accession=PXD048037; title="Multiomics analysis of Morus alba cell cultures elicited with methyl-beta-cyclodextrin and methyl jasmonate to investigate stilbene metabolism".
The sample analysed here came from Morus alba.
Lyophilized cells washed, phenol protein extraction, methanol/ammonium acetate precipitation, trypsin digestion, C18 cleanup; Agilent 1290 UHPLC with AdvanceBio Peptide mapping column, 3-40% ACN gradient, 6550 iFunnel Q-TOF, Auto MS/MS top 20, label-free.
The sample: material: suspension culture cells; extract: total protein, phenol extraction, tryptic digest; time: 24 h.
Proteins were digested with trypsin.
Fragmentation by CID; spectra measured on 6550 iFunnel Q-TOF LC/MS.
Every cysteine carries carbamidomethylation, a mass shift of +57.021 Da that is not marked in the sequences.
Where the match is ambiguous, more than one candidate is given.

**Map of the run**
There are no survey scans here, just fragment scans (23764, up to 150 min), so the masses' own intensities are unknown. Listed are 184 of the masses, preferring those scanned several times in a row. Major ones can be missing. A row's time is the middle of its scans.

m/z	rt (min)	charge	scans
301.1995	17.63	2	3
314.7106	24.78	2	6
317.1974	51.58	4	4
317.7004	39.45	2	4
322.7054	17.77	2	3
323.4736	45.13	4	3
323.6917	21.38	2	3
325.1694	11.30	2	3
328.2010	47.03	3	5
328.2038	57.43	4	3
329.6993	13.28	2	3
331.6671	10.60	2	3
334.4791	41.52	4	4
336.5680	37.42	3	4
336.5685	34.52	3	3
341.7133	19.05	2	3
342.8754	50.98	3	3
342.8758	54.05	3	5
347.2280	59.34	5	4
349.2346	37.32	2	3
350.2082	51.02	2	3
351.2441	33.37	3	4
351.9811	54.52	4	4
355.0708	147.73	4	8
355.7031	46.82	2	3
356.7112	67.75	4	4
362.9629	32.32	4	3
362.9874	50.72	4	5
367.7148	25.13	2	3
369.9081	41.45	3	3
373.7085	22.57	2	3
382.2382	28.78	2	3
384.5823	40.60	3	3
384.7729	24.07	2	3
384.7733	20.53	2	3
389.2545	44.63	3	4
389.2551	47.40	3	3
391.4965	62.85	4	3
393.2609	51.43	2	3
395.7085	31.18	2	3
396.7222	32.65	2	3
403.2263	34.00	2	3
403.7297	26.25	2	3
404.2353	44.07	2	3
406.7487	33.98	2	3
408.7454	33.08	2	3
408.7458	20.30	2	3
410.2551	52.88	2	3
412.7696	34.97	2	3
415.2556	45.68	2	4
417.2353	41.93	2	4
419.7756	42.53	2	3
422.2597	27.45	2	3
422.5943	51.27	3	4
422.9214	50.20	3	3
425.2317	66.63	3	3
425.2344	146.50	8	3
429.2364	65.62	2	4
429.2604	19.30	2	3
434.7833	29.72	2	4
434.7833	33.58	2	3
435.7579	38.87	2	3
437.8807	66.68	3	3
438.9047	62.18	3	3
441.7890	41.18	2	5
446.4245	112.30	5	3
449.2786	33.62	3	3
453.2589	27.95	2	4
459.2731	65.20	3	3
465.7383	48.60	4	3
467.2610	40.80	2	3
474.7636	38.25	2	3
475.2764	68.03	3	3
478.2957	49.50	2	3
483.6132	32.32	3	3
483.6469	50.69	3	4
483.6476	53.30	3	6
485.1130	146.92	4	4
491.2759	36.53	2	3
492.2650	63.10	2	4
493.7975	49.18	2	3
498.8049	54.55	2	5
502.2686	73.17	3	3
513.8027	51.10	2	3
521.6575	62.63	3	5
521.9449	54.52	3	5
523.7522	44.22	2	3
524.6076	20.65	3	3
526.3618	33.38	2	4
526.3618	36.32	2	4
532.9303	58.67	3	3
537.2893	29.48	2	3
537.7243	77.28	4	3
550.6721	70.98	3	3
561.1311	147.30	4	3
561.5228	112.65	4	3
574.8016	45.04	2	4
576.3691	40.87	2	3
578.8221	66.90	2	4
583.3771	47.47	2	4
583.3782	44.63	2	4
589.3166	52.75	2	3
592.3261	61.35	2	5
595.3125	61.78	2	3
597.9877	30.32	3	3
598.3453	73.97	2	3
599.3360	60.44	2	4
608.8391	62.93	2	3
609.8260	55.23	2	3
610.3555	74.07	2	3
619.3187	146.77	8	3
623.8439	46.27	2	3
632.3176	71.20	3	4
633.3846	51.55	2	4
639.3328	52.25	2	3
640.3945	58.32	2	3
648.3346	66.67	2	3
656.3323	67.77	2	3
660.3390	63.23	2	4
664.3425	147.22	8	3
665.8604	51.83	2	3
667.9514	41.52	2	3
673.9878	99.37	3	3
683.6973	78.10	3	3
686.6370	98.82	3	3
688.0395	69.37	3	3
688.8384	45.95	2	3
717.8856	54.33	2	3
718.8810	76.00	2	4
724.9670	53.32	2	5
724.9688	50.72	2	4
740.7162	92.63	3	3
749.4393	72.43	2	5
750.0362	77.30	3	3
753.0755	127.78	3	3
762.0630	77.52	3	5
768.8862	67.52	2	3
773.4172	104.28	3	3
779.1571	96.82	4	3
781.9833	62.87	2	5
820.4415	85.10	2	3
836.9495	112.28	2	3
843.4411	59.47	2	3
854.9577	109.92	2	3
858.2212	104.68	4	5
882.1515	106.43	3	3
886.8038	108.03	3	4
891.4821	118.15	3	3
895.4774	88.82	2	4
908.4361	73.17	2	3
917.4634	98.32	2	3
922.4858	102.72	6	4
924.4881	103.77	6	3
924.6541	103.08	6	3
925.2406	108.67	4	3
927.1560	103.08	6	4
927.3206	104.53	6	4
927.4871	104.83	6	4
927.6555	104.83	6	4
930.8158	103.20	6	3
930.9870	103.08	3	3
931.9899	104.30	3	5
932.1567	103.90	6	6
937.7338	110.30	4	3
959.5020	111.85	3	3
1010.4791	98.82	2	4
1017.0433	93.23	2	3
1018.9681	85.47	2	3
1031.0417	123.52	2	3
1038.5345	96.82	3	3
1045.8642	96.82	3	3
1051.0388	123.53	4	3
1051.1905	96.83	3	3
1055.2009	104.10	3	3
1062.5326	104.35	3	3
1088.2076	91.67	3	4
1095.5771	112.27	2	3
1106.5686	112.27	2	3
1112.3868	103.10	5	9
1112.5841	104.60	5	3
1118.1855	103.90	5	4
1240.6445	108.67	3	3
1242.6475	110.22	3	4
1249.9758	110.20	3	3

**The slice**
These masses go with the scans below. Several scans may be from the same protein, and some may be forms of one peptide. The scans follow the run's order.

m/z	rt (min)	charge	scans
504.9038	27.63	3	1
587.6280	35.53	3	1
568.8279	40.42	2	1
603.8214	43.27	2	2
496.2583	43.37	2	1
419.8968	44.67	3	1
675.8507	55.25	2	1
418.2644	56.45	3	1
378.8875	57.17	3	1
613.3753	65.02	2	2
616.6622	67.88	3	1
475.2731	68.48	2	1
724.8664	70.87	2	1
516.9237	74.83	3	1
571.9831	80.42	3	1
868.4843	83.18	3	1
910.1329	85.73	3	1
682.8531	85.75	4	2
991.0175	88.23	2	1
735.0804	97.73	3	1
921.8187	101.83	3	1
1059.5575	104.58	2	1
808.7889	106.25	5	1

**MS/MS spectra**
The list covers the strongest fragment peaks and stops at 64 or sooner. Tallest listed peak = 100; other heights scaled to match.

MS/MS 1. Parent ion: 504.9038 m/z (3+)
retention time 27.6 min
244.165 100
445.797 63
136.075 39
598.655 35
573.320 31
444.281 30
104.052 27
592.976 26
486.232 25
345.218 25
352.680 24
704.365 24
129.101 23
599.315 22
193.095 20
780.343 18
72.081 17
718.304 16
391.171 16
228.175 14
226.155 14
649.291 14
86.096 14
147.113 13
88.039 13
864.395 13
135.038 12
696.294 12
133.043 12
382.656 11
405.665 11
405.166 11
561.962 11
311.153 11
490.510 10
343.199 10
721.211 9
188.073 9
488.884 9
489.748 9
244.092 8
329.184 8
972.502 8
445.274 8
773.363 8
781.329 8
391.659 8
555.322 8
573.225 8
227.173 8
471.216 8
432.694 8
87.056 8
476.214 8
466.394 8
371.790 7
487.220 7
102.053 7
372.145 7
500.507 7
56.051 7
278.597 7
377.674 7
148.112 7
Labelled peaks:
y1 +K: 147.113
y2 +P: 244.165
y3 +T: 345.218
y4 +V: 444.281
y5 +E: 573.320
y6 +M: 704.365
y6^2+: 352.680
y7 +C: 864.395
y7^2+: 432.694
b4: 486.232
b5 +Y: 649.291
b6^2+ +C: 405.166
y1-H2O: 129.101
y2-H2O: 226.155
y5-H2O: 555.322
a1: 87.056
int(NE): 244.092
immonium V: 72.081
immonium M: 104.052
immonium C(cam): 133.043
immonium Y: 136.075
b6^2+ 13C: 405.665
Proposed sequence: NKNEYCMEVTPK, 0.90

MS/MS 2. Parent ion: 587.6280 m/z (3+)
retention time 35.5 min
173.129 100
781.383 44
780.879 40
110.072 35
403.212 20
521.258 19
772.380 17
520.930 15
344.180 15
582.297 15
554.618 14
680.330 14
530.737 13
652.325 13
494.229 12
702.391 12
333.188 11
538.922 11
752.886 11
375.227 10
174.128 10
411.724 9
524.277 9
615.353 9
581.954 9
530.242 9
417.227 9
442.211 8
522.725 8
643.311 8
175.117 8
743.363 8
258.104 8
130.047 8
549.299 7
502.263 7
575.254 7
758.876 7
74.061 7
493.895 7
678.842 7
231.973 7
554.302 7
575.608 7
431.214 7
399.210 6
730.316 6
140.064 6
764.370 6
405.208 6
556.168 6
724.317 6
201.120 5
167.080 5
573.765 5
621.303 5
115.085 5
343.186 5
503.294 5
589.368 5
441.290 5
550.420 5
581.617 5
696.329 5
Labelled peaks:
y1 +R: 175.117
y3 +PM: 403.212
y5 +LV: 615.353
y6 +S: 702.391
y11^2+: 652.325
y14^2+ +GEA: 780.879
b2 +TV: 201.120
b7: 724.317
b10^2+ +TPH: 530.242
b11^2+ +S: 573.765
y6-NH3^2+: 343.186
y7-NH3^2+: 411.724
y11-H2O^2+: 643.311
y12-H2O^2+: 678.842
y13-H2O^2+: 743.363
y14-NH3^2+: 772.380
b12-H2O^2+: 621.303
a1: 74.061
a2: 173.129
a7: 696.329
precursor-H2O^3+: 581.617
precursor-NH3^3+: 581.954
int(GEA): 258.104
immonium H: 110.072
y14^2+ 13C: 781.383
Proposed sequence: TVGEAHETPHSLVPMR, 0.90

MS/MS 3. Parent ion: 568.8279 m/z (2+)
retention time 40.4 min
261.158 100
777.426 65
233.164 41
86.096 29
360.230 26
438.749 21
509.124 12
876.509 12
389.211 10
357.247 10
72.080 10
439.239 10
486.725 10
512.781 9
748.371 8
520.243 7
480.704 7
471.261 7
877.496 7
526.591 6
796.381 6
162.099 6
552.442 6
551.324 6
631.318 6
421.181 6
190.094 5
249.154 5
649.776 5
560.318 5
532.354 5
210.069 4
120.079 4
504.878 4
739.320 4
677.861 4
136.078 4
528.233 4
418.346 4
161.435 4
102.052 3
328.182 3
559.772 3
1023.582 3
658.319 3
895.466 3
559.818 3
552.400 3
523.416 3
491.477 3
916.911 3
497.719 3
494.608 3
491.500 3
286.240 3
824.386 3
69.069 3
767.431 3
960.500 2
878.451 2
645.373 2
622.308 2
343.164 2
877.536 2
Labelled peaks:
y3 +PLK: 357.247
y5 +GH: 551.324
y7 +PE: 777.426
y7^2+: 389.211
y8 +V: 876.509
y8^2+: 438.749
y9 +F: 1023.582
b2 +IF: 261.158
b3 +V: 360.230
b8^2+: 439.239
a2: 233.164
precursor-H2O^2+: 559.818
precursor-NH3^2+: 560.318
int(PEGH): 421.181
int(PEGHPL): 631.318
immonium V: 72.080
immonium L/I: 86.096
immonium F: 120.079
Proposed sequence: IFVPEGHPLK, 0.95

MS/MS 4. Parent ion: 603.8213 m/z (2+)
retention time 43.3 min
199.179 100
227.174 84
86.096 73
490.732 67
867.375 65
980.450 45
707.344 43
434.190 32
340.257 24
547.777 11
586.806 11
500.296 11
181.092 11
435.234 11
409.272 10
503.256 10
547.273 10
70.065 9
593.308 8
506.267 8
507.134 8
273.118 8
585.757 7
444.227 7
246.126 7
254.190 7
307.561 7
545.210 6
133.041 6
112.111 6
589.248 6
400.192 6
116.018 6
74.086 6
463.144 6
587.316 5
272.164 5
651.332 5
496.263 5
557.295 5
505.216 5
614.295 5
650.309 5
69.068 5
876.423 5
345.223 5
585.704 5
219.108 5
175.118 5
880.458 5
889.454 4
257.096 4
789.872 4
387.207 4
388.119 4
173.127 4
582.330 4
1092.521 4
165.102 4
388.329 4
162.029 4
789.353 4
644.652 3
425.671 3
Labelled peaks:
y1 +R: 175.118
y3 +YP: 435.234
y4 +A: 506.267
y5 +S: 593.308
y7 +GG: 707.344
y8 +C: 867.375
y8^2+: 434.190
y9 +I: 980.450
y9^2+: 490.732
y10^2+ +I: 547.273
b2 +LI: 227.174
b3 +I: 340.257
b4 +C: 500.296
y8-NH3^2+: 425.671
a2: 199.179
int(GGSA): 273.118
int(IIC): 387.207
int(IICG): 444.227
immonium P: 70.065
immonium L/I: 86.096
immonium C(cam): 133.041
y10^2+ 13C: 547.777
Proposed sequence: LIICGGSAYPR, 0.99

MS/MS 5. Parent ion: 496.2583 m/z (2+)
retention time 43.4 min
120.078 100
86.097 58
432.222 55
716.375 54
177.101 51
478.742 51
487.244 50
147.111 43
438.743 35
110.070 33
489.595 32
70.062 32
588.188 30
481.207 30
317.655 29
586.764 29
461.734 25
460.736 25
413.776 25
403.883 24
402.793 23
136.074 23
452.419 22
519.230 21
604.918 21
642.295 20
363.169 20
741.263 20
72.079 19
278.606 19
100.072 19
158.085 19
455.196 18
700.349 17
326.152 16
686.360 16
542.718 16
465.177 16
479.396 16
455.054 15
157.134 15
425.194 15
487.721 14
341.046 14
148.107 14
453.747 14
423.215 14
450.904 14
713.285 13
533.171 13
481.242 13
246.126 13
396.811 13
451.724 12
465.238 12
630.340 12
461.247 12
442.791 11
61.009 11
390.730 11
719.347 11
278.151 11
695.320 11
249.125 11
Labelled peaks:
y1 +K: 147.111
y2 +M: 278.151
y6: 716.375
y7^2+ +F: 432.222
y8^2+ +G: 460.736
b4: 363.169
y7-H2O^2+: 423.215
y8-H2O^2+: 451.724
precursor-H2O^2+: 487.244
immonium L/I: 86.097
immonium H: 110.070
immonium F: 120.078
Proposed sequence: AGFSTHLMK, 0.98

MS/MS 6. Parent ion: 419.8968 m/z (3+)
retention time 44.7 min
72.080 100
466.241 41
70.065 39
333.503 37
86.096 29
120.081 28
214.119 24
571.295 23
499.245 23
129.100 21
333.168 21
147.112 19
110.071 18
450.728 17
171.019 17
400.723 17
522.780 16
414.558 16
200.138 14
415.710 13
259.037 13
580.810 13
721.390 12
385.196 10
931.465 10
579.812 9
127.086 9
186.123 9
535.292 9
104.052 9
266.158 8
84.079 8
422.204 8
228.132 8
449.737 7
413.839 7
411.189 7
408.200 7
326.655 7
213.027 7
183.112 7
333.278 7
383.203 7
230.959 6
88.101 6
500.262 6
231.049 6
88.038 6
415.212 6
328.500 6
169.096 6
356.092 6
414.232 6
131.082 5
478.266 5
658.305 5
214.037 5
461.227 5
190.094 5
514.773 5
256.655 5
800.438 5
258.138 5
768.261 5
Labelled peaks:
y1 +K: 147.112
y6: 800.438
y6^2+: 400.723
y7 +M: 931.465
y7^2+: 466.241
y8^2+ +I: 522.780
y9^2+ +N: 579.812
b2 +VN: 214.119
y1-H2O: 129.100
y9-NH3^2+: 571.295
a2: 186.123
int(NI-CO): 200.138
int(NI): 228.132
immonium V: 72.080
immonium K-NH3: 84.079
immonium L/I: 86.096
immonium M: 104.052
immonium H: 110.071
immonium F: 120.081
Proposed sequence: VNIMFQHIQK, 0.98

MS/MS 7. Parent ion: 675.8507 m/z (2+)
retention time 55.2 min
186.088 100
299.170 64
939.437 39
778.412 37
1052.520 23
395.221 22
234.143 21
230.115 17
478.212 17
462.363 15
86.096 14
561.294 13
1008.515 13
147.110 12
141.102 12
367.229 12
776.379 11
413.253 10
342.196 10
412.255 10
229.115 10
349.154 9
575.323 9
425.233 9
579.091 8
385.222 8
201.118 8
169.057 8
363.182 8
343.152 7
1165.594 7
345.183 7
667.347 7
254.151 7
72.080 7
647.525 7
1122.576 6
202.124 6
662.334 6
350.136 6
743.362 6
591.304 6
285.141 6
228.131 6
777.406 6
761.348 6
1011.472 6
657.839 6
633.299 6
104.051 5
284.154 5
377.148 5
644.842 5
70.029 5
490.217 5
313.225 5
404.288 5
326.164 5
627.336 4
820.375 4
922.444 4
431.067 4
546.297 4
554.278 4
Labelled peaks:
y1 +K: 147.110
y2 +S: 234.143
y3 +E: 363.182
y4 +D: 478.212
y5 +I: 591.304
y6 +A: 662.334
y7 +N: 776.379
y8 +Y: 939.437
y9 +L: 1052.520
y10 +L: 1165.594
b2 +AN: 186.088
b3 +L: 299.170
b4 +L: 412.255
b5 +Y: 575.323
y3-H2O: 345.183
b7-NH3: 743.362
precursor-NH3^2+: 667.347
int(NL): 228.131
immonium L/I: 86.096
Proposed sequence: ANLLYNAIDESK, 0.99

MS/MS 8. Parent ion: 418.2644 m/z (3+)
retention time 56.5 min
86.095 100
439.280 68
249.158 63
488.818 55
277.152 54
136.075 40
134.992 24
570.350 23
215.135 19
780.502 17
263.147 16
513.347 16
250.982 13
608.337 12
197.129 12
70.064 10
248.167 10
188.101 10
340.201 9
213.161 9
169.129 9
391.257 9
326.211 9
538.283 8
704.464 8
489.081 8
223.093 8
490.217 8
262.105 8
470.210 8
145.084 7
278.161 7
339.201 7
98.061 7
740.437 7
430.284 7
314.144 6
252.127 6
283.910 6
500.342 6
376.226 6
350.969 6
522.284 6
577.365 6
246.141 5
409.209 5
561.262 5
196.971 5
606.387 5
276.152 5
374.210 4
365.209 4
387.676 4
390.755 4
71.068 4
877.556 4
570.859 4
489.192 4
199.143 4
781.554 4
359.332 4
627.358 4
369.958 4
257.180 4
Labelled peaks:
y4: 513.347
y4^2+: 257.180
y7 +PGI: 780.502
y7^2+: 390.755
y8 +P: 877.556
y8^2+: 439.280
y9^2+ +V: 488.818
y9^3+: 326.211
y10^2+ +Y: 570.350
b2 +IY: 277.152
b3 +V: 376.226
b6 +PPG: 627.358
b7 +I: 740.437
a2: 249.158
int(VP): 197.129
immonium P: 70.064
immonium L/I: 86.095
immonium Y: 136.075
Proposed sequence: IYVPPGIPLKR, 0.99

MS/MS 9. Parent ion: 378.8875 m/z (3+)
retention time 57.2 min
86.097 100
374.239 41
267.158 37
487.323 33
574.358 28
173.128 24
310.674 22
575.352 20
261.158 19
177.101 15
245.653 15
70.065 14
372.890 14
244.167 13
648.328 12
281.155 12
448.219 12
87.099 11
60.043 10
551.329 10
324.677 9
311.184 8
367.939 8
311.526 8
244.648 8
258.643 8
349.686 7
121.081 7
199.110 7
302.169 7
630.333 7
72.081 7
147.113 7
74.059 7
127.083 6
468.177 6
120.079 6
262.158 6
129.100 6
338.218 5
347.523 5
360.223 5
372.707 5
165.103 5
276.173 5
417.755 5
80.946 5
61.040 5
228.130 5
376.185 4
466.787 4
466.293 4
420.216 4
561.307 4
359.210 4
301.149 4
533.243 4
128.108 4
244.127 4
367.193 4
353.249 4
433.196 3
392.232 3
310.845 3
Labelled peaks:
y1 +K: 147.113
y1^2+: 74.059
y2 +N: 261.158
y3 +I: 374.239
y4 +I: 487.323
y4^2+: 244.167
y5 +S: 574.358
y7^2+ +FL: 417.755
b3 +GKD: 301.149
b4 +F: 448.219
b5 +L: 561.307
b5^2+: 281.155
b6 +S: 648.328
b6^2+: 324.677
y1-H2O: 129.100
y2-NH3: 244.127
b6-H2O: 630.333
b7-NH3^2+: 372.707
precursor-H2O^3+: 372.890
int(DFL): 376.185
immonium L/I: 86.097
immonium F: 120.079
immonium L/I 13C: 87.099
Proposed sequence: GKDFLSIINK, 0.99

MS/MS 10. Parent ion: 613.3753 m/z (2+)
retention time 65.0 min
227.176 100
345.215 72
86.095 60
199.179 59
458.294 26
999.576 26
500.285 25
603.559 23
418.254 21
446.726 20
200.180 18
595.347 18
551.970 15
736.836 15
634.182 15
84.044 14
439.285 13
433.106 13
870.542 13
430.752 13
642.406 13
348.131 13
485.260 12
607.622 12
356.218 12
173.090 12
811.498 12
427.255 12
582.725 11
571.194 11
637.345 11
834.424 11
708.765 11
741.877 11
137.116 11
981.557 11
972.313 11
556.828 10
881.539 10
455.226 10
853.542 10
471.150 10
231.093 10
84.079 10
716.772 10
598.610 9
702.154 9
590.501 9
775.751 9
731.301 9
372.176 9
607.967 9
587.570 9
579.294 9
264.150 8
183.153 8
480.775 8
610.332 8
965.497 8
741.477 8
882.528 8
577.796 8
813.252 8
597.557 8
Labelled peaks:
y3 +PTK: 345.215
y4 +I: 458.294
y6 +AL: 642.406
y7 +V: 741.477
y8 +E: 870.542
y9 +E: 999.576
y9^2+: 500.285
y10^2+ +L: 556.828
b2 +IL: 227.176
b3 +E: 356.218
b4 +E: 485.260
b8: 881.539
y8-NH3^2+: 427.255
y9-H2O: 981.557
b6-H2O: 637.345
a2: 199.179
a8: 853.542
int(LEE): 372.176
immonium E-H2O: 84.044
immonium K-NH3: 84.079
immonium L/I: 86.095
Proposed sequence: ILEEVALIPTK, 0.99

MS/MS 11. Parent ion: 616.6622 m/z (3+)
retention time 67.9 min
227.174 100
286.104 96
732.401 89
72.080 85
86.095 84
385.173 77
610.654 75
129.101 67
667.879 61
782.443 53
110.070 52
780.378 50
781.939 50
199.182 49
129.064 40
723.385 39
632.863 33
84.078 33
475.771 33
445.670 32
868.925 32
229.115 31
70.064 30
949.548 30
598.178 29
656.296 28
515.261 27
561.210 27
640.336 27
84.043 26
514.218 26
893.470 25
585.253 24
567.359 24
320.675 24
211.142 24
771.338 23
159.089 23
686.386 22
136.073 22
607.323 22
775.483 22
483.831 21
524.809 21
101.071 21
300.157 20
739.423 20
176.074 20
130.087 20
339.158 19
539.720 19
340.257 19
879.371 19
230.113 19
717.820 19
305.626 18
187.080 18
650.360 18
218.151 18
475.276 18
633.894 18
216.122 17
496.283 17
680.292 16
Labelled peaks:
y2 +AK: 218.151
y6: 640.336
y6^2+: 320.675
y7 +V: 739.423
y9 +PI: 949.548
y9^2+: 475.276
y12^2+ +AWK: 667.879
y13^2+ +E: 732.401
y14^2+ +V: 781.939
b2 +[+27.9949]-EQ: 286.104
b3 +V: 385.173
b4 +E: 514.218
b5 +A: 585.253
b6 +W: 771.338
y1-NH3: 130.087
precursor-H2O^3+: 610.654
int(VEA): 300.157
int(EAWK): 515.261
immonium P: 70.064
immonium V: 72.080
immonium L/I: 86.095
immonium Q: 101.071
immonium H: 110.070
immonium W: 159.089
y14^2+ 13C: 782.443
Proposed sequence: [+27.9949]-EQVEAWKPIVDAVHAK, 0.90

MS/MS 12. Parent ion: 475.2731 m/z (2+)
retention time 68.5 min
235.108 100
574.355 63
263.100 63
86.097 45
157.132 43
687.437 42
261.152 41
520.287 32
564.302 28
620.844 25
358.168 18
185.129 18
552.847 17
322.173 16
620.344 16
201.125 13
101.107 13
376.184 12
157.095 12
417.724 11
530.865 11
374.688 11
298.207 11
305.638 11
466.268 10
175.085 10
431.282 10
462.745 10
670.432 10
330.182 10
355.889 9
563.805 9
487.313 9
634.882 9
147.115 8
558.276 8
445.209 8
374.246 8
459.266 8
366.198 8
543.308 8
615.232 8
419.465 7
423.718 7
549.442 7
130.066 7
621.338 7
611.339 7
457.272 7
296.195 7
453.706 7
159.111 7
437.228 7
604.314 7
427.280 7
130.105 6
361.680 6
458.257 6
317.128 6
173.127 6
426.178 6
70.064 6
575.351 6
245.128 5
Relative to scan 9, the neutral mass is about 185.11 Da lighter. The peaks in common include scan 9's y1, y2, y3 and y5.
Labelled peaks:
y1 +K: 147.115
y2 +N: 261.152
y3 +I: 374.246
y5 +SI: 574.355
y6 +L: 687.437
b2 +DF: 263.100
b3 +L: 376.184
b4-H2O: 445.209
a2: 235.108
precursor-H2O^2+: 466.268
int(LS-CO): 173.127
int(LS): 201.125
immonium L/I: 86.097
immonium K: 101.107
Proposed sequence: DFLSIINK, 0.95

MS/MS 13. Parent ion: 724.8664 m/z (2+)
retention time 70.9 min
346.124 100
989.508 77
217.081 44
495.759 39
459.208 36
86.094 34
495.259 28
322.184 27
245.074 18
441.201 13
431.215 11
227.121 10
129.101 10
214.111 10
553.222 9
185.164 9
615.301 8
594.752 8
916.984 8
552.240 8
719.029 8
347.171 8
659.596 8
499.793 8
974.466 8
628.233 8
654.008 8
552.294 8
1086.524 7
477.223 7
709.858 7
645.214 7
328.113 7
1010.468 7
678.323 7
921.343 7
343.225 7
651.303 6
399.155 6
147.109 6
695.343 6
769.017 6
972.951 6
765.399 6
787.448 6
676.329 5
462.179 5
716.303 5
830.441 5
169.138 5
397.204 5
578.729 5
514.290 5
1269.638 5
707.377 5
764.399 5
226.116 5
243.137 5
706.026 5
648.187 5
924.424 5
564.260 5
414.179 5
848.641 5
Labelled peaks:
y2 +FR: 322.184
y4 +N[+0.9840]D: 552.240
y5 +V: 651.303
y6 +I: 764.399
y8 +PQ: 989.508
y8^2+: 495.259
b2 +TD: 217.081
b3 +E: 346.124
b4 +I: 459.208
b3-H2O: 328.113
b4-H2O: 441.201
a4: 431.215
int(PQ): 226.116
int(DE): 245.074
immonium L/I: 86.094
y8^2+ 13C: 495.759
y6 13C: 765.399
Proposed sequence: TDEIPQIVN[+0.9840]DFR picked at isotope +1, 0.30

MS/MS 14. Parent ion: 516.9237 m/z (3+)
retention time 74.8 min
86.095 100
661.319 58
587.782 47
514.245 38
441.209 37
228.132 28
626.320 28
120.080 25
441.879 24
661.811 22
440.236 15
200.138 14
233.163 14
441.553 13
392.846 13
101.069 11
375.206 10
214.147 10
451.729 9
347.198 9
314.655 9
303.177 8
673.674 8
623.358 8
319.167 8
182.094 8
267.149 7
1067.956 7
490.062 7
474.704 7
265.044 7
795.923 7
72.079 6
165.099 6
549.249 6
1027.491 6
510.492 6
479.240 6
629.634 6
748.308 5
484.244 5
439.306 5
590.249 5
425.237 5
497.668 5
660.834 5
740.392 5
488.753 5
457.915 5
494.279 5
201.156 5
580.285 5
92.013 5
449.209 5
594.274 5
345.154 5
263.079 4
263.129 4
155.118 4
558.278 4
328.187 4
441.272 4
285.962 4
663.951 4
Labelled peaks:
y3 +AGR: 303.177
y4 +H: 440.236
y5 +W: 626.320
y8 +CQI: 1027.491
y8^2+: 514.245
y9^2+ +F: 587.782
y10^2+ +F: 661.319
b3 +GGI: 228.132
b4 +F: 375.206
a3: 200.138
int(FCQI): 549.249
immonium L/I: 86.095
immonium F: 120.080
Proposed sequence: GGIFFCQIWHAGR, 0.99

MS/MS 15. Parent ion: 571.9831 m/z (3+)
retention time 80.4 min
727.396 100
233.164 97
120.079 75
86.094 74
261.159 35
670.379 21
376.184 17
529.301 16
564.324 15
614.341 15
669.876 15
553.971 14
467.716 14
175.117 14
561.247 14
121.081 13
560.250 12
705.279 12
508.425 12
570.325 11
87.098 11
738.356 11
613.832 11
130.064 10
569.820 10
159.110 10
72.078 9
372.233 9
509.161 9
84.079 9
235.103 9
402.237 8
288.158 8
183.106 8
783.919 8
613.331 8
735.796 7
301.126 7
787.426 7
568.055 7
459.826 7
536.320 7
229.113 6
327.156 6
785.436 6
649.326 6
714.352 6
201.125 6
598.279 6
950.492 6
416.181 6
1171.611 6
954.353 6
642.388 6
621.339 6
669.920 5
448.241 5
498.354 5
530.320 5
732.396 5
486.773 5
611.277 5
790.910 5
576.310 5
Labelled peaks:
y1 +R: 175.117
y5: 529.301
y6 +L: 642.388
y10^2+: 569.820
y11^2+ +S: 613.331
y12^2+ +L: 669.876
y13^2+ +D: 727.396
y14^2+ +L: 783.919
b2 +FL: 261.159
b3 +D: 376.184
b5 +LS: 576.310
y7-H2O: 787.426
a2: 233.164
int(HY): 301.126
immonium V: 72.078
immonium L/I: 86.094
immonium F: 120.079
immonium L/I 13C: 87.098
immonium F 13C: 121.081
y10^2+ 13C: 570.325
y11^2+ 13C: 613.832
y12^2+ 13C: 670.379
Proposed sequence: FLDLSPVHYLSGPIR, 0.99

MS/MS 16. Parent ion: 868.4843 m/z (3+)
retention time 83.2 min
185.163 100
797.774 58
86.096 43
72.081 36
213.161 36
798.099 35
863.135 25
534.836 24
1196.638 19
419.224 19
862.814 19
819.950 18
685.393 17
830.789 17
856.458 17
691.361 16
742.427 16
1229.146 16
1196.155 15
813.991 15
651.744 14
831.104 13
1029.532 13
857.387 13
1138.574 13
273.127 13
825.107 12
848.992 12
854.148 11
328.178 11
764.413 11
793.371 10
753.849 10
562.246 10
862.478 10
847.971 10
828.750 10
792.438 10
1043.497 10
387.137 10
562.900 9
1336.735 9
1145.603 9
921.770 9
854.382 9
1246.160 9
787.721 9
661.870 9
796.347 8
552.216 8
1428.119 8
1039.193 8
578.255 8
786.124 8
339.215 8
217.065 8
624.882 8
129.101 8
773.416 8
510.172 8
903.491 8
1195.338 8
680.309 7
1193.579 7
Labelled peaks:
y4: 419.224
y10^2+: 534.836
y12^2+ +WD: 685.393
y21^2+: 1145.603
y22^2+ +T: 1196.155
y22^3+: 797.774
y23^3+ +V: 830.789
b2 +LV: 213.161
b23^2+: 1229.146
a2: 185.163
precursor-H2O^3+: 862.478
precursor-NH3^3+: 862.814
immonium V: 72.081
immonium L/I: 86.096
Proposed sequence: LVTGGTENHLVLWDLRPLGLTGNK, 0.90

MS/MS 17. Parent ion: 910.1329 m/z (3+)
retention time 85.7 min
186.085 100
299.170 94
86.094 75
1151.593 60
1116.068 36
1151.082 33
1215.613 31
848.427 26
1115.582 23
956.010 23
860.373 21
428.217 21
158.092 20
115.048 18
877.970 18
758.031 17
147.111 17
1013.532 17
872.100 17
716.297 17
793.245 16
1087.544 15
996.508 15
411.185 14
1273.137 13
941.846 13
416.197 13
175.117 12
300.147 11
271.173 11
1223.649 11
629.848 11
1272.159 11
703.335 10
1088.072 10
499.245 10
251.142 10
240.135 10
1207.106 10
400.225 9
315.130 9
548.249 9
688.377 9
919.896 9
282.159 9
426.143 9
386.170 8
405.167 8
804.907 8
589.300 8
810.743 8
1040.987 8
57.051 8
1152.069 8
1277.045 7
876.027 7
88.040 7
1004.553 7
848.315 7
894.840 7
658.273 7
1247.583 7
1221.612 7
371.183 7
Labelled peaks:
y1 +K: 147.111
y12^2+: 688.377
y15^2+ +EIH: 877.970
y17^2+ +GV: 956.010
y18^2+ +D: 1013.532
y20^2+ +GF: 1115.582
y21^2+ +A: 1151.082
y22^2+ +E: 1215.613
y22^3+: 810.743
y23^2+ +I: 1272.159
b2 +NA: 186.085
b3 +I: 299.170
b4 +E: 428.217
b5 +A: 499.245
b7 +GF: 703.335
y22-NH3^2+: 1207.106
b4-NH3: 411.185
a2: 158.092
a3: 271.173
immonium L/I: 86.094
immonium D: 88.040
y21^2+ 13C: 1151.593
Proposed sequence: NAIEAGFDGVEIHAAHGYLIDQFLK, 0.90

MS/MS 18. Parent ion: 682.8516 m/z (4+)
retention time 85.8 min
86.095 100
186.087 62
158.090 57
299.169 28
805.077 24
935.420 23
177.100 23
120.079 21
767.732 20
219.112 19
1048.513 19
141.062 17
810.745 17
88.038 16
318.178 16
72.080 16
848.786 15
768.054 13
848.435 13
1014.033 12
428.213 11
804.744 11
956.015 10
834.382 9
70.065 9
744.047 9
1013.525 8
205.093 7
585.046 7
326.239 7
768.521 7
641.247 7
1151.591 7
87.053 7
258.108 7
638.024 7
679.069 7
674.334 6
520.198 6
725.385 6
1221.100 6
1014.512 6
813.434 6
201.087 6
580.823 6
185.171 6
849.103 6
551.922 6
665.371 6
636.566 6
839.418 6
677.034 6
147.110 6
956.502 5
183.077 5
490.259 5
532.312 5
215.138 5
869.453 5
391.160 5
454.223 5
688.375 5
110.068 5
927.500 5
The same neutral mass as scan 17, in a different charge state and at about the same time. The peaks in common include that scan's b2, b3, b4, y1, y12^2+, y17^2+, y18^2+ and y22^3+.
Labelled peaks:
y1 +K: 147.110
y12^2+: 688.375
y14^2+ +IH: 813.434
y16^2+ +VE: 927.500
y17^2+ +G: 956.015
y18^2+ +D: 1013.525
y20^3+ +GF: 744.047
y21^3+ +A: 767.732
y22^3+ +E: 810.745
y23^3+ +I: 848.435
b2 +NA: 186.087
b3 +I: 299.169
b4 +E: 428.213
y15-NH3^2+: 869.453
a2: 158.090
int(EA-H2O): 183.077
int(EA): 201.087
int(EAG): 258.108
int(DQF): 391.160
immonium V: 72.080
immonium L/I: 86.095
immonium D: 88.038
immonium F: 120.079
y18^2+ 13C: 1014.033
Proposed sequence: NAIEAGFDGVEIHAAHGYLIDQFLK, 0.90

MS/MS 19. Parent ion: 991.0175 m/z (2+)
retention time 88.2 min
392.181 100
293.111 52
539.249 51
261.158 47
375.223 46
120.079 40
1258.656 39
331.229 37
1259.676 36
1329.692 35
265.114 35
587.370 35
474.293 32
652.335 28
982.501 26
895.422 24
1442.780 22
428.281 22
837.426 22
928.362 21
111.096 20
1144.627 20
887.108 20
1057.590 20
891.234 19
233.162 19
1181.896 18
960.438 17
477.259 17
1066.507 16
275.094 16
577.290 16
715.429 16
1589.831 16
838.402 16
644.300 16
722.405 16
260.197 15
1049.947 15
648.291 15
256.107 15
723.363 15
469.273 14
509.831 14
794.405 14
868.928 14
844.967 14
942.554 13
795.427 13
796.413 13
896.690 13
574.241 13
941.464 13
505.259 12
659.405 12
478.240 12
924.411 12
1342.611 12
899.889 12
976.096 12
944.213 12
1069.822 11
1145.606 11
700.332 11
Labelled peaks: nothing assigned
Proposed sequence: no peptide assigned

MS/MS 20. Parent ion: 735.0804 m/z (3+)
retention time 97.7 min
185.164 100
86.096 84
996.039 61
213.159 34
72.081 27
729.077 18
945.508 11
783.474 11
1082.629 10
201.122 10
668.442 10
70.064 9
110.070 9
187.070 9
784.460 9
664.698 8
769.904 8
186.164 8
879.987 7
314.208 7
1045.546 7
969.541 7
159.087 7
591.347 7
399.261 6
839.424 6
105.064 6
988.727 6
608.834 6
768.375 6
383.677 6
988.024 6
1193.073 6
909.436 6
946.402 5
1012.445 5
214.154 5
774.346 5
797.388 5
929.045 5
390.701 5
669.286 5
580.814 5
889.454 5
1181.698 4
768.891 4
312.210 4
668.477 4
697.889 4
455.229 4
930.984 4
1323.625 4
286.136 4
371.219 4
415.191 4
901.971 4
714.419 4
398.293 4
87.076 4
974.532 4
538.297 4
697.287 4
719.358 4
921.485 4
Against scan 16, this peptide measures about 400.21 Da lighter. Shared peaks include that scan's b2. Shifted by that mass, divided by the ion's charge: scan 16's y21^2+ to 945.508 (y17^2+ here), y22^2+ to 996.039 (y18^2+ here).
Labelled peaks:
y4: 399.261
y6 +LR: 668.442
y7 +D: 783.474
y8 +W: 969.541
y9 +L: 1082.629
y10 +V: 1181.698
y10^2+: 591.347
y17^2+: 945.508
y18^2+ +T: 996.039
b2 +LV: 213.159
b3 +T: 314.208
b9: 909.436
b9^2+: 455.229
y15-NH3^2+: 879.987
b12-H2O^2+: 608.834
a2: 185.164
precursor-H2O^3+: 729.077
int(VT): 201.122
immonium P: 70.064
immonium V: 72.081
immonium L/I: 86.096
immonium H: 110.070
Proposed sequence: LVTGGTENHLVLWDLRPLGL, 0.90

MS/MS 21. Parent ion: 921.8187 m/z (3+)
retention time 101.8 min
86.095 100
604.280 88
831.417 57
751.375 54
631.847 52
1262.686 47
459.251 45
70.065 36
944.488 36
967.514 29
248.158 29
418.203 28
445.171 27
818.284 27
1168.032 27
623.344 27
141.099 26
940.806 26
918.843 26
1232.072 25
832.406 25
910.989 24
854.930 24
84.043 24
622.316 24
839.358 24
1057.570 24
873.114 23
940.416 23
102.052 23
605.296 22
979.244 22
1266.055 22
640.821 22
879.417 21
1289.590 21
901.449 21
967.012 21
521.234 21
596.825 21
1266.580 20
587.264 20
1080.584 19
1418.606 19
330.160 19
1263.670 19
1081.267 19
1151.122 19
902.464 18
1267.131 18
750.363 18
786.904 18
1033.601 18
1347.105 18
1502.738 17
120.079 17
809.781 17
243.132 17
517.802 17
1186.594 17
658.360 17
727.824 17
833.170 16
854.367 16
Labelled peaks: nothing assigned
Proposed sequence: unassigned

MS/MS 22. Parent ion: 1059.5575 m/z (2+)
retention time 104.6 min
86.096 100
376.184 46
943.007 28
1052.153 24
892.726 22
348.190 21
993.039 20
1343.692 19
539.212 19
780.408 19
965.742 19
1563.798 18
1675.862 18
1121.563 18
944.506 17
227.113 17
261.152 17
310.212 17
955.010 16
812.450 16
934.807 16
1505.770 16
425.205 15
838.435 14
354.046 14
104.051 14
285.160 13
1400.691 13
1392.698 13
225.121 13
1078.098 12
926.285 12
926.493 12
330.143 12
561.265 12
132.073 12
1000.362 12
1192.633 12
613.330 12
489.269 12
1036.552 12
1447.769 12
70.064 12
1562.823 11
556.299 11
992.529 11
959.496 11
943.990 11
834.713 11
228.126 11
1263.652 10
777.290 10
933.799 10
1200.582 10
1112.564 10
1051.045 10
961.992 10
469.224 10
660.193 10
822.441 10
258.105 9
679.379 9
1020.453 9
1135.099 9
Labelled peaks:
y2 +NK: 261.152
y7: 822.441
y10 +VEA: 1121.563
y11 +A: 1192.633
y12 +A: 1263.652
y13 +E: 1392.698
y14 +L: 1505.770
y15 +G: 1562.823
y16 +L: 1675.862
y16^2+: 838.435
y18^2+ +NQ: 959.496
b5: 556.299
b6 +G: 613.330
b9 +LEA: 926.493
precursor-NH3^2+: 1051.045
immonium L/I: 86.096
Proposed sequence: LSNQLGLEAAVEATAEFLNK, 0.99

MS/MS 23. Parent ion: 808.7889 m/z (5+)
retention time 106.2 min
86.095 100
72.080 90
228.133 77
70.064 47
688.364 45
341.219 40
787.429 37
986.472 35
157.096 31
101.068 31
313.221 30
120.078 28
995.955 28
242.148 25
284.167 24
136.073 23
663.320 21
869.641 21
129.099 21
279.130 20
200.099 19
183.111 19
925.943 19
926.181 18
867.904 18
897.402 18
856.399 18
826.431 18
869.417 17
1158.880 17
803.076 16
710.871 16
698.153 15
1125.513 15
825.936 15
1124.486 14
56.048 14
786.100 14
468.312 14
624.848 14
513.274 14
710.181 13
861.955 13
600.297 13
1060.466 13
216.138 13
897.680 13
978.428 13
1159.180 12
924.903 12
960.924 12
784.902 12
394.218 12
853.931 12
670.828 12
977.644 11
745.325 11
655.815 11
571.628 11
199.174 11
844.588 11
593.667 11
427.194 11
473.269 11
Labelled peaks:
y2 +HK: 284.167
y6: 688.364
y7 +V: 787.429
y7^2+: 394.218
y14^2+: 856.399
y15^2+ +D[+21.9819]: 924.903
y17^2+ +AA: 995.955
y18^2+ +E: 1060.466
y19^2+ +Q: 1124.486
b2 +VG: 157.096
b3 +A: 228.133
b4 +L: 341.219
b16^2+: 825.936
a4: 313.221
int(GAL): 242.148
immonium P: 70.064
immonium V: 72.080
immonium L/I: 86.095
immonium F: 120.078
immonium Y: 136.073
b16^2+ 13C: 826.431
Proposed sequence: VGALLLCDMAHISGLVAAQEAADPFEYCDIVTTTTHK + a sodium ion in place of a proton (+21.982 Da) (site open), 0.40

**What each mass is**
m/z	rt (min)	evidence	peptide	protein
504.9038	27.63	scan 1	NKNEYCMEVTPK	UTP--glucose-1-phosphate uridylyltransferase (W9S3E1)
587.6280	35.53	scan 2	TVGEAHETPHSLVPMR	Putative 12-oxophytodienoate reductase 11 (W9S0R4)
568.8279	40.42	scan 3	IFVPEGHPLK	pyruvate decarboxylase (W9QRW2)
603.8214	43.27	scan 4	LIICGGSAYPR	Serine hydroxymethyltransferase (W9RUJ2)
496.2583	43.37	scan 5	AGFSTHLMK	40S ribosomal protein S17-4 (W9S189)
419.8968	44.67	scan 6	VNIMFQHIQK	pyruvate decarboxylase (W9QRW2)
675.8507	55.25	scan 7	ANLLYNAIDESK	Phosphoserine aminotransferase (W9SMR2)
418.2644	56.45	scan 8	IYVPPGIPLKR	a variant or close relative of pyruvate decarboxylase (W9QRW2)
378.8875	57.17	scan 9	GKDFLSIINK	Phosphoserine aminotransferase (W9SMR2)
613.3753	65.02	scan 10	ILEEVALIPTK	40S ribosomal protein S17-4 (W9S189)
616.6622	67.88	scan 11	[+27.9949]-EQVEAWKPIVDAVHAK	Putative 12-oxophytodienoate reductase 11 (W9S0R4)
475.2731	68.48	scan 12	DFLSIINK	Phosphoserine aminotransferase (W9SMR2)
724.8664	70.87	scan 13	TDEIPQIVN[+0.9840]DFR picked at isotope +1 (only a guess)	Putative 12-oxophytodienoate reductase 11 (W9S0R4) (or a close relative), if the peptide is right
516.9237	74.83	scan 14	GGIFFCQIWHAGR	a variant or close relative of Putative 12-oxophytodienoate reductase 11 (W9S0R4)
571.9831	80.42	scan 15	FLDLSPVHYLSGPIR	Formamidase (W9QLK7)
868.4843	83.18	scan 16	LVTGGTENHLVLWDLRPLGLTGNK	Serine hydroxymethyltransferase (W9RUJ2)
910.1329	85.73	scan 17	NAIEAGFDGVEIHAAHGYLIDQFLK	a variant or close relative of Putative 12-oxophytodienoate reductase 11 (W9S0R4)
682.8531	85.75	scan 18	NAIEAGFDGVEIHAAHGYLIDQFLK	a variant or close relative of Putative 12-oxophytodienoate reductase 11 (W9S0R4)
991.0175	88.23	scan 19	no label	-
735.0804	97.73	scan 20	LVTGGTENHLVLWDLRPLGL	Serine hydroxymethyltransferase (W9RUJ2)
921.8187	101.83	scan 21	no label	-
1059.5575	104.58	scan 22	LSNQLGLEAAVEATAEFLNK	pyruvate decarboxylase (W9QRW2)
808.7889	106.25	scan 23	VGALLLCDMAHISGLVAAQEAADPFEYCDIVTTTTHK with a sodium ion in place of a proton (+21.982 Da); the site is not settled (only a guess)	Serine hydroxymethyltransferase (W9RUJ2), if the peptide is right

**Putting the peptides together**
- Scans 2, 11, 14, 17 and 18: 4 peptides of Putative 12-oxophytodienoate reductase 11 (L484_014299, W9S0R4, Morus notabilis) or of its close relatives. Scan 13 may belong here too.
- Scans 3, 6, 8 and 22: 4 peptides of pyruvate decarboxylase (L484_012030, W9QRW2, Morus notabilis) or of its close relatives.
- Scans 4, 16 and 20: 3 peptides of Serine hydroxymethyltransferase (L484_026837, W9RUJ2, Morus notabilis). These scans cover residues 184-194 and 336-359 of its 471 residues. Scan 23 may belong here too.
- Scans 5 and 10: 2 peptides of 40S ribosomal protein S17-4 (L484_027227, W9S189, Morus notabilis). These scans cover residues 34-44 and 51-59 of its 174 residues.
- Scans 7, 9 and 12: 3 peptides of Phosphoserine aminotransferase (L484_026578, W9SMR2, Morus notabilis). These scans cover residues 104-113 and 332-343 of its 422 residues.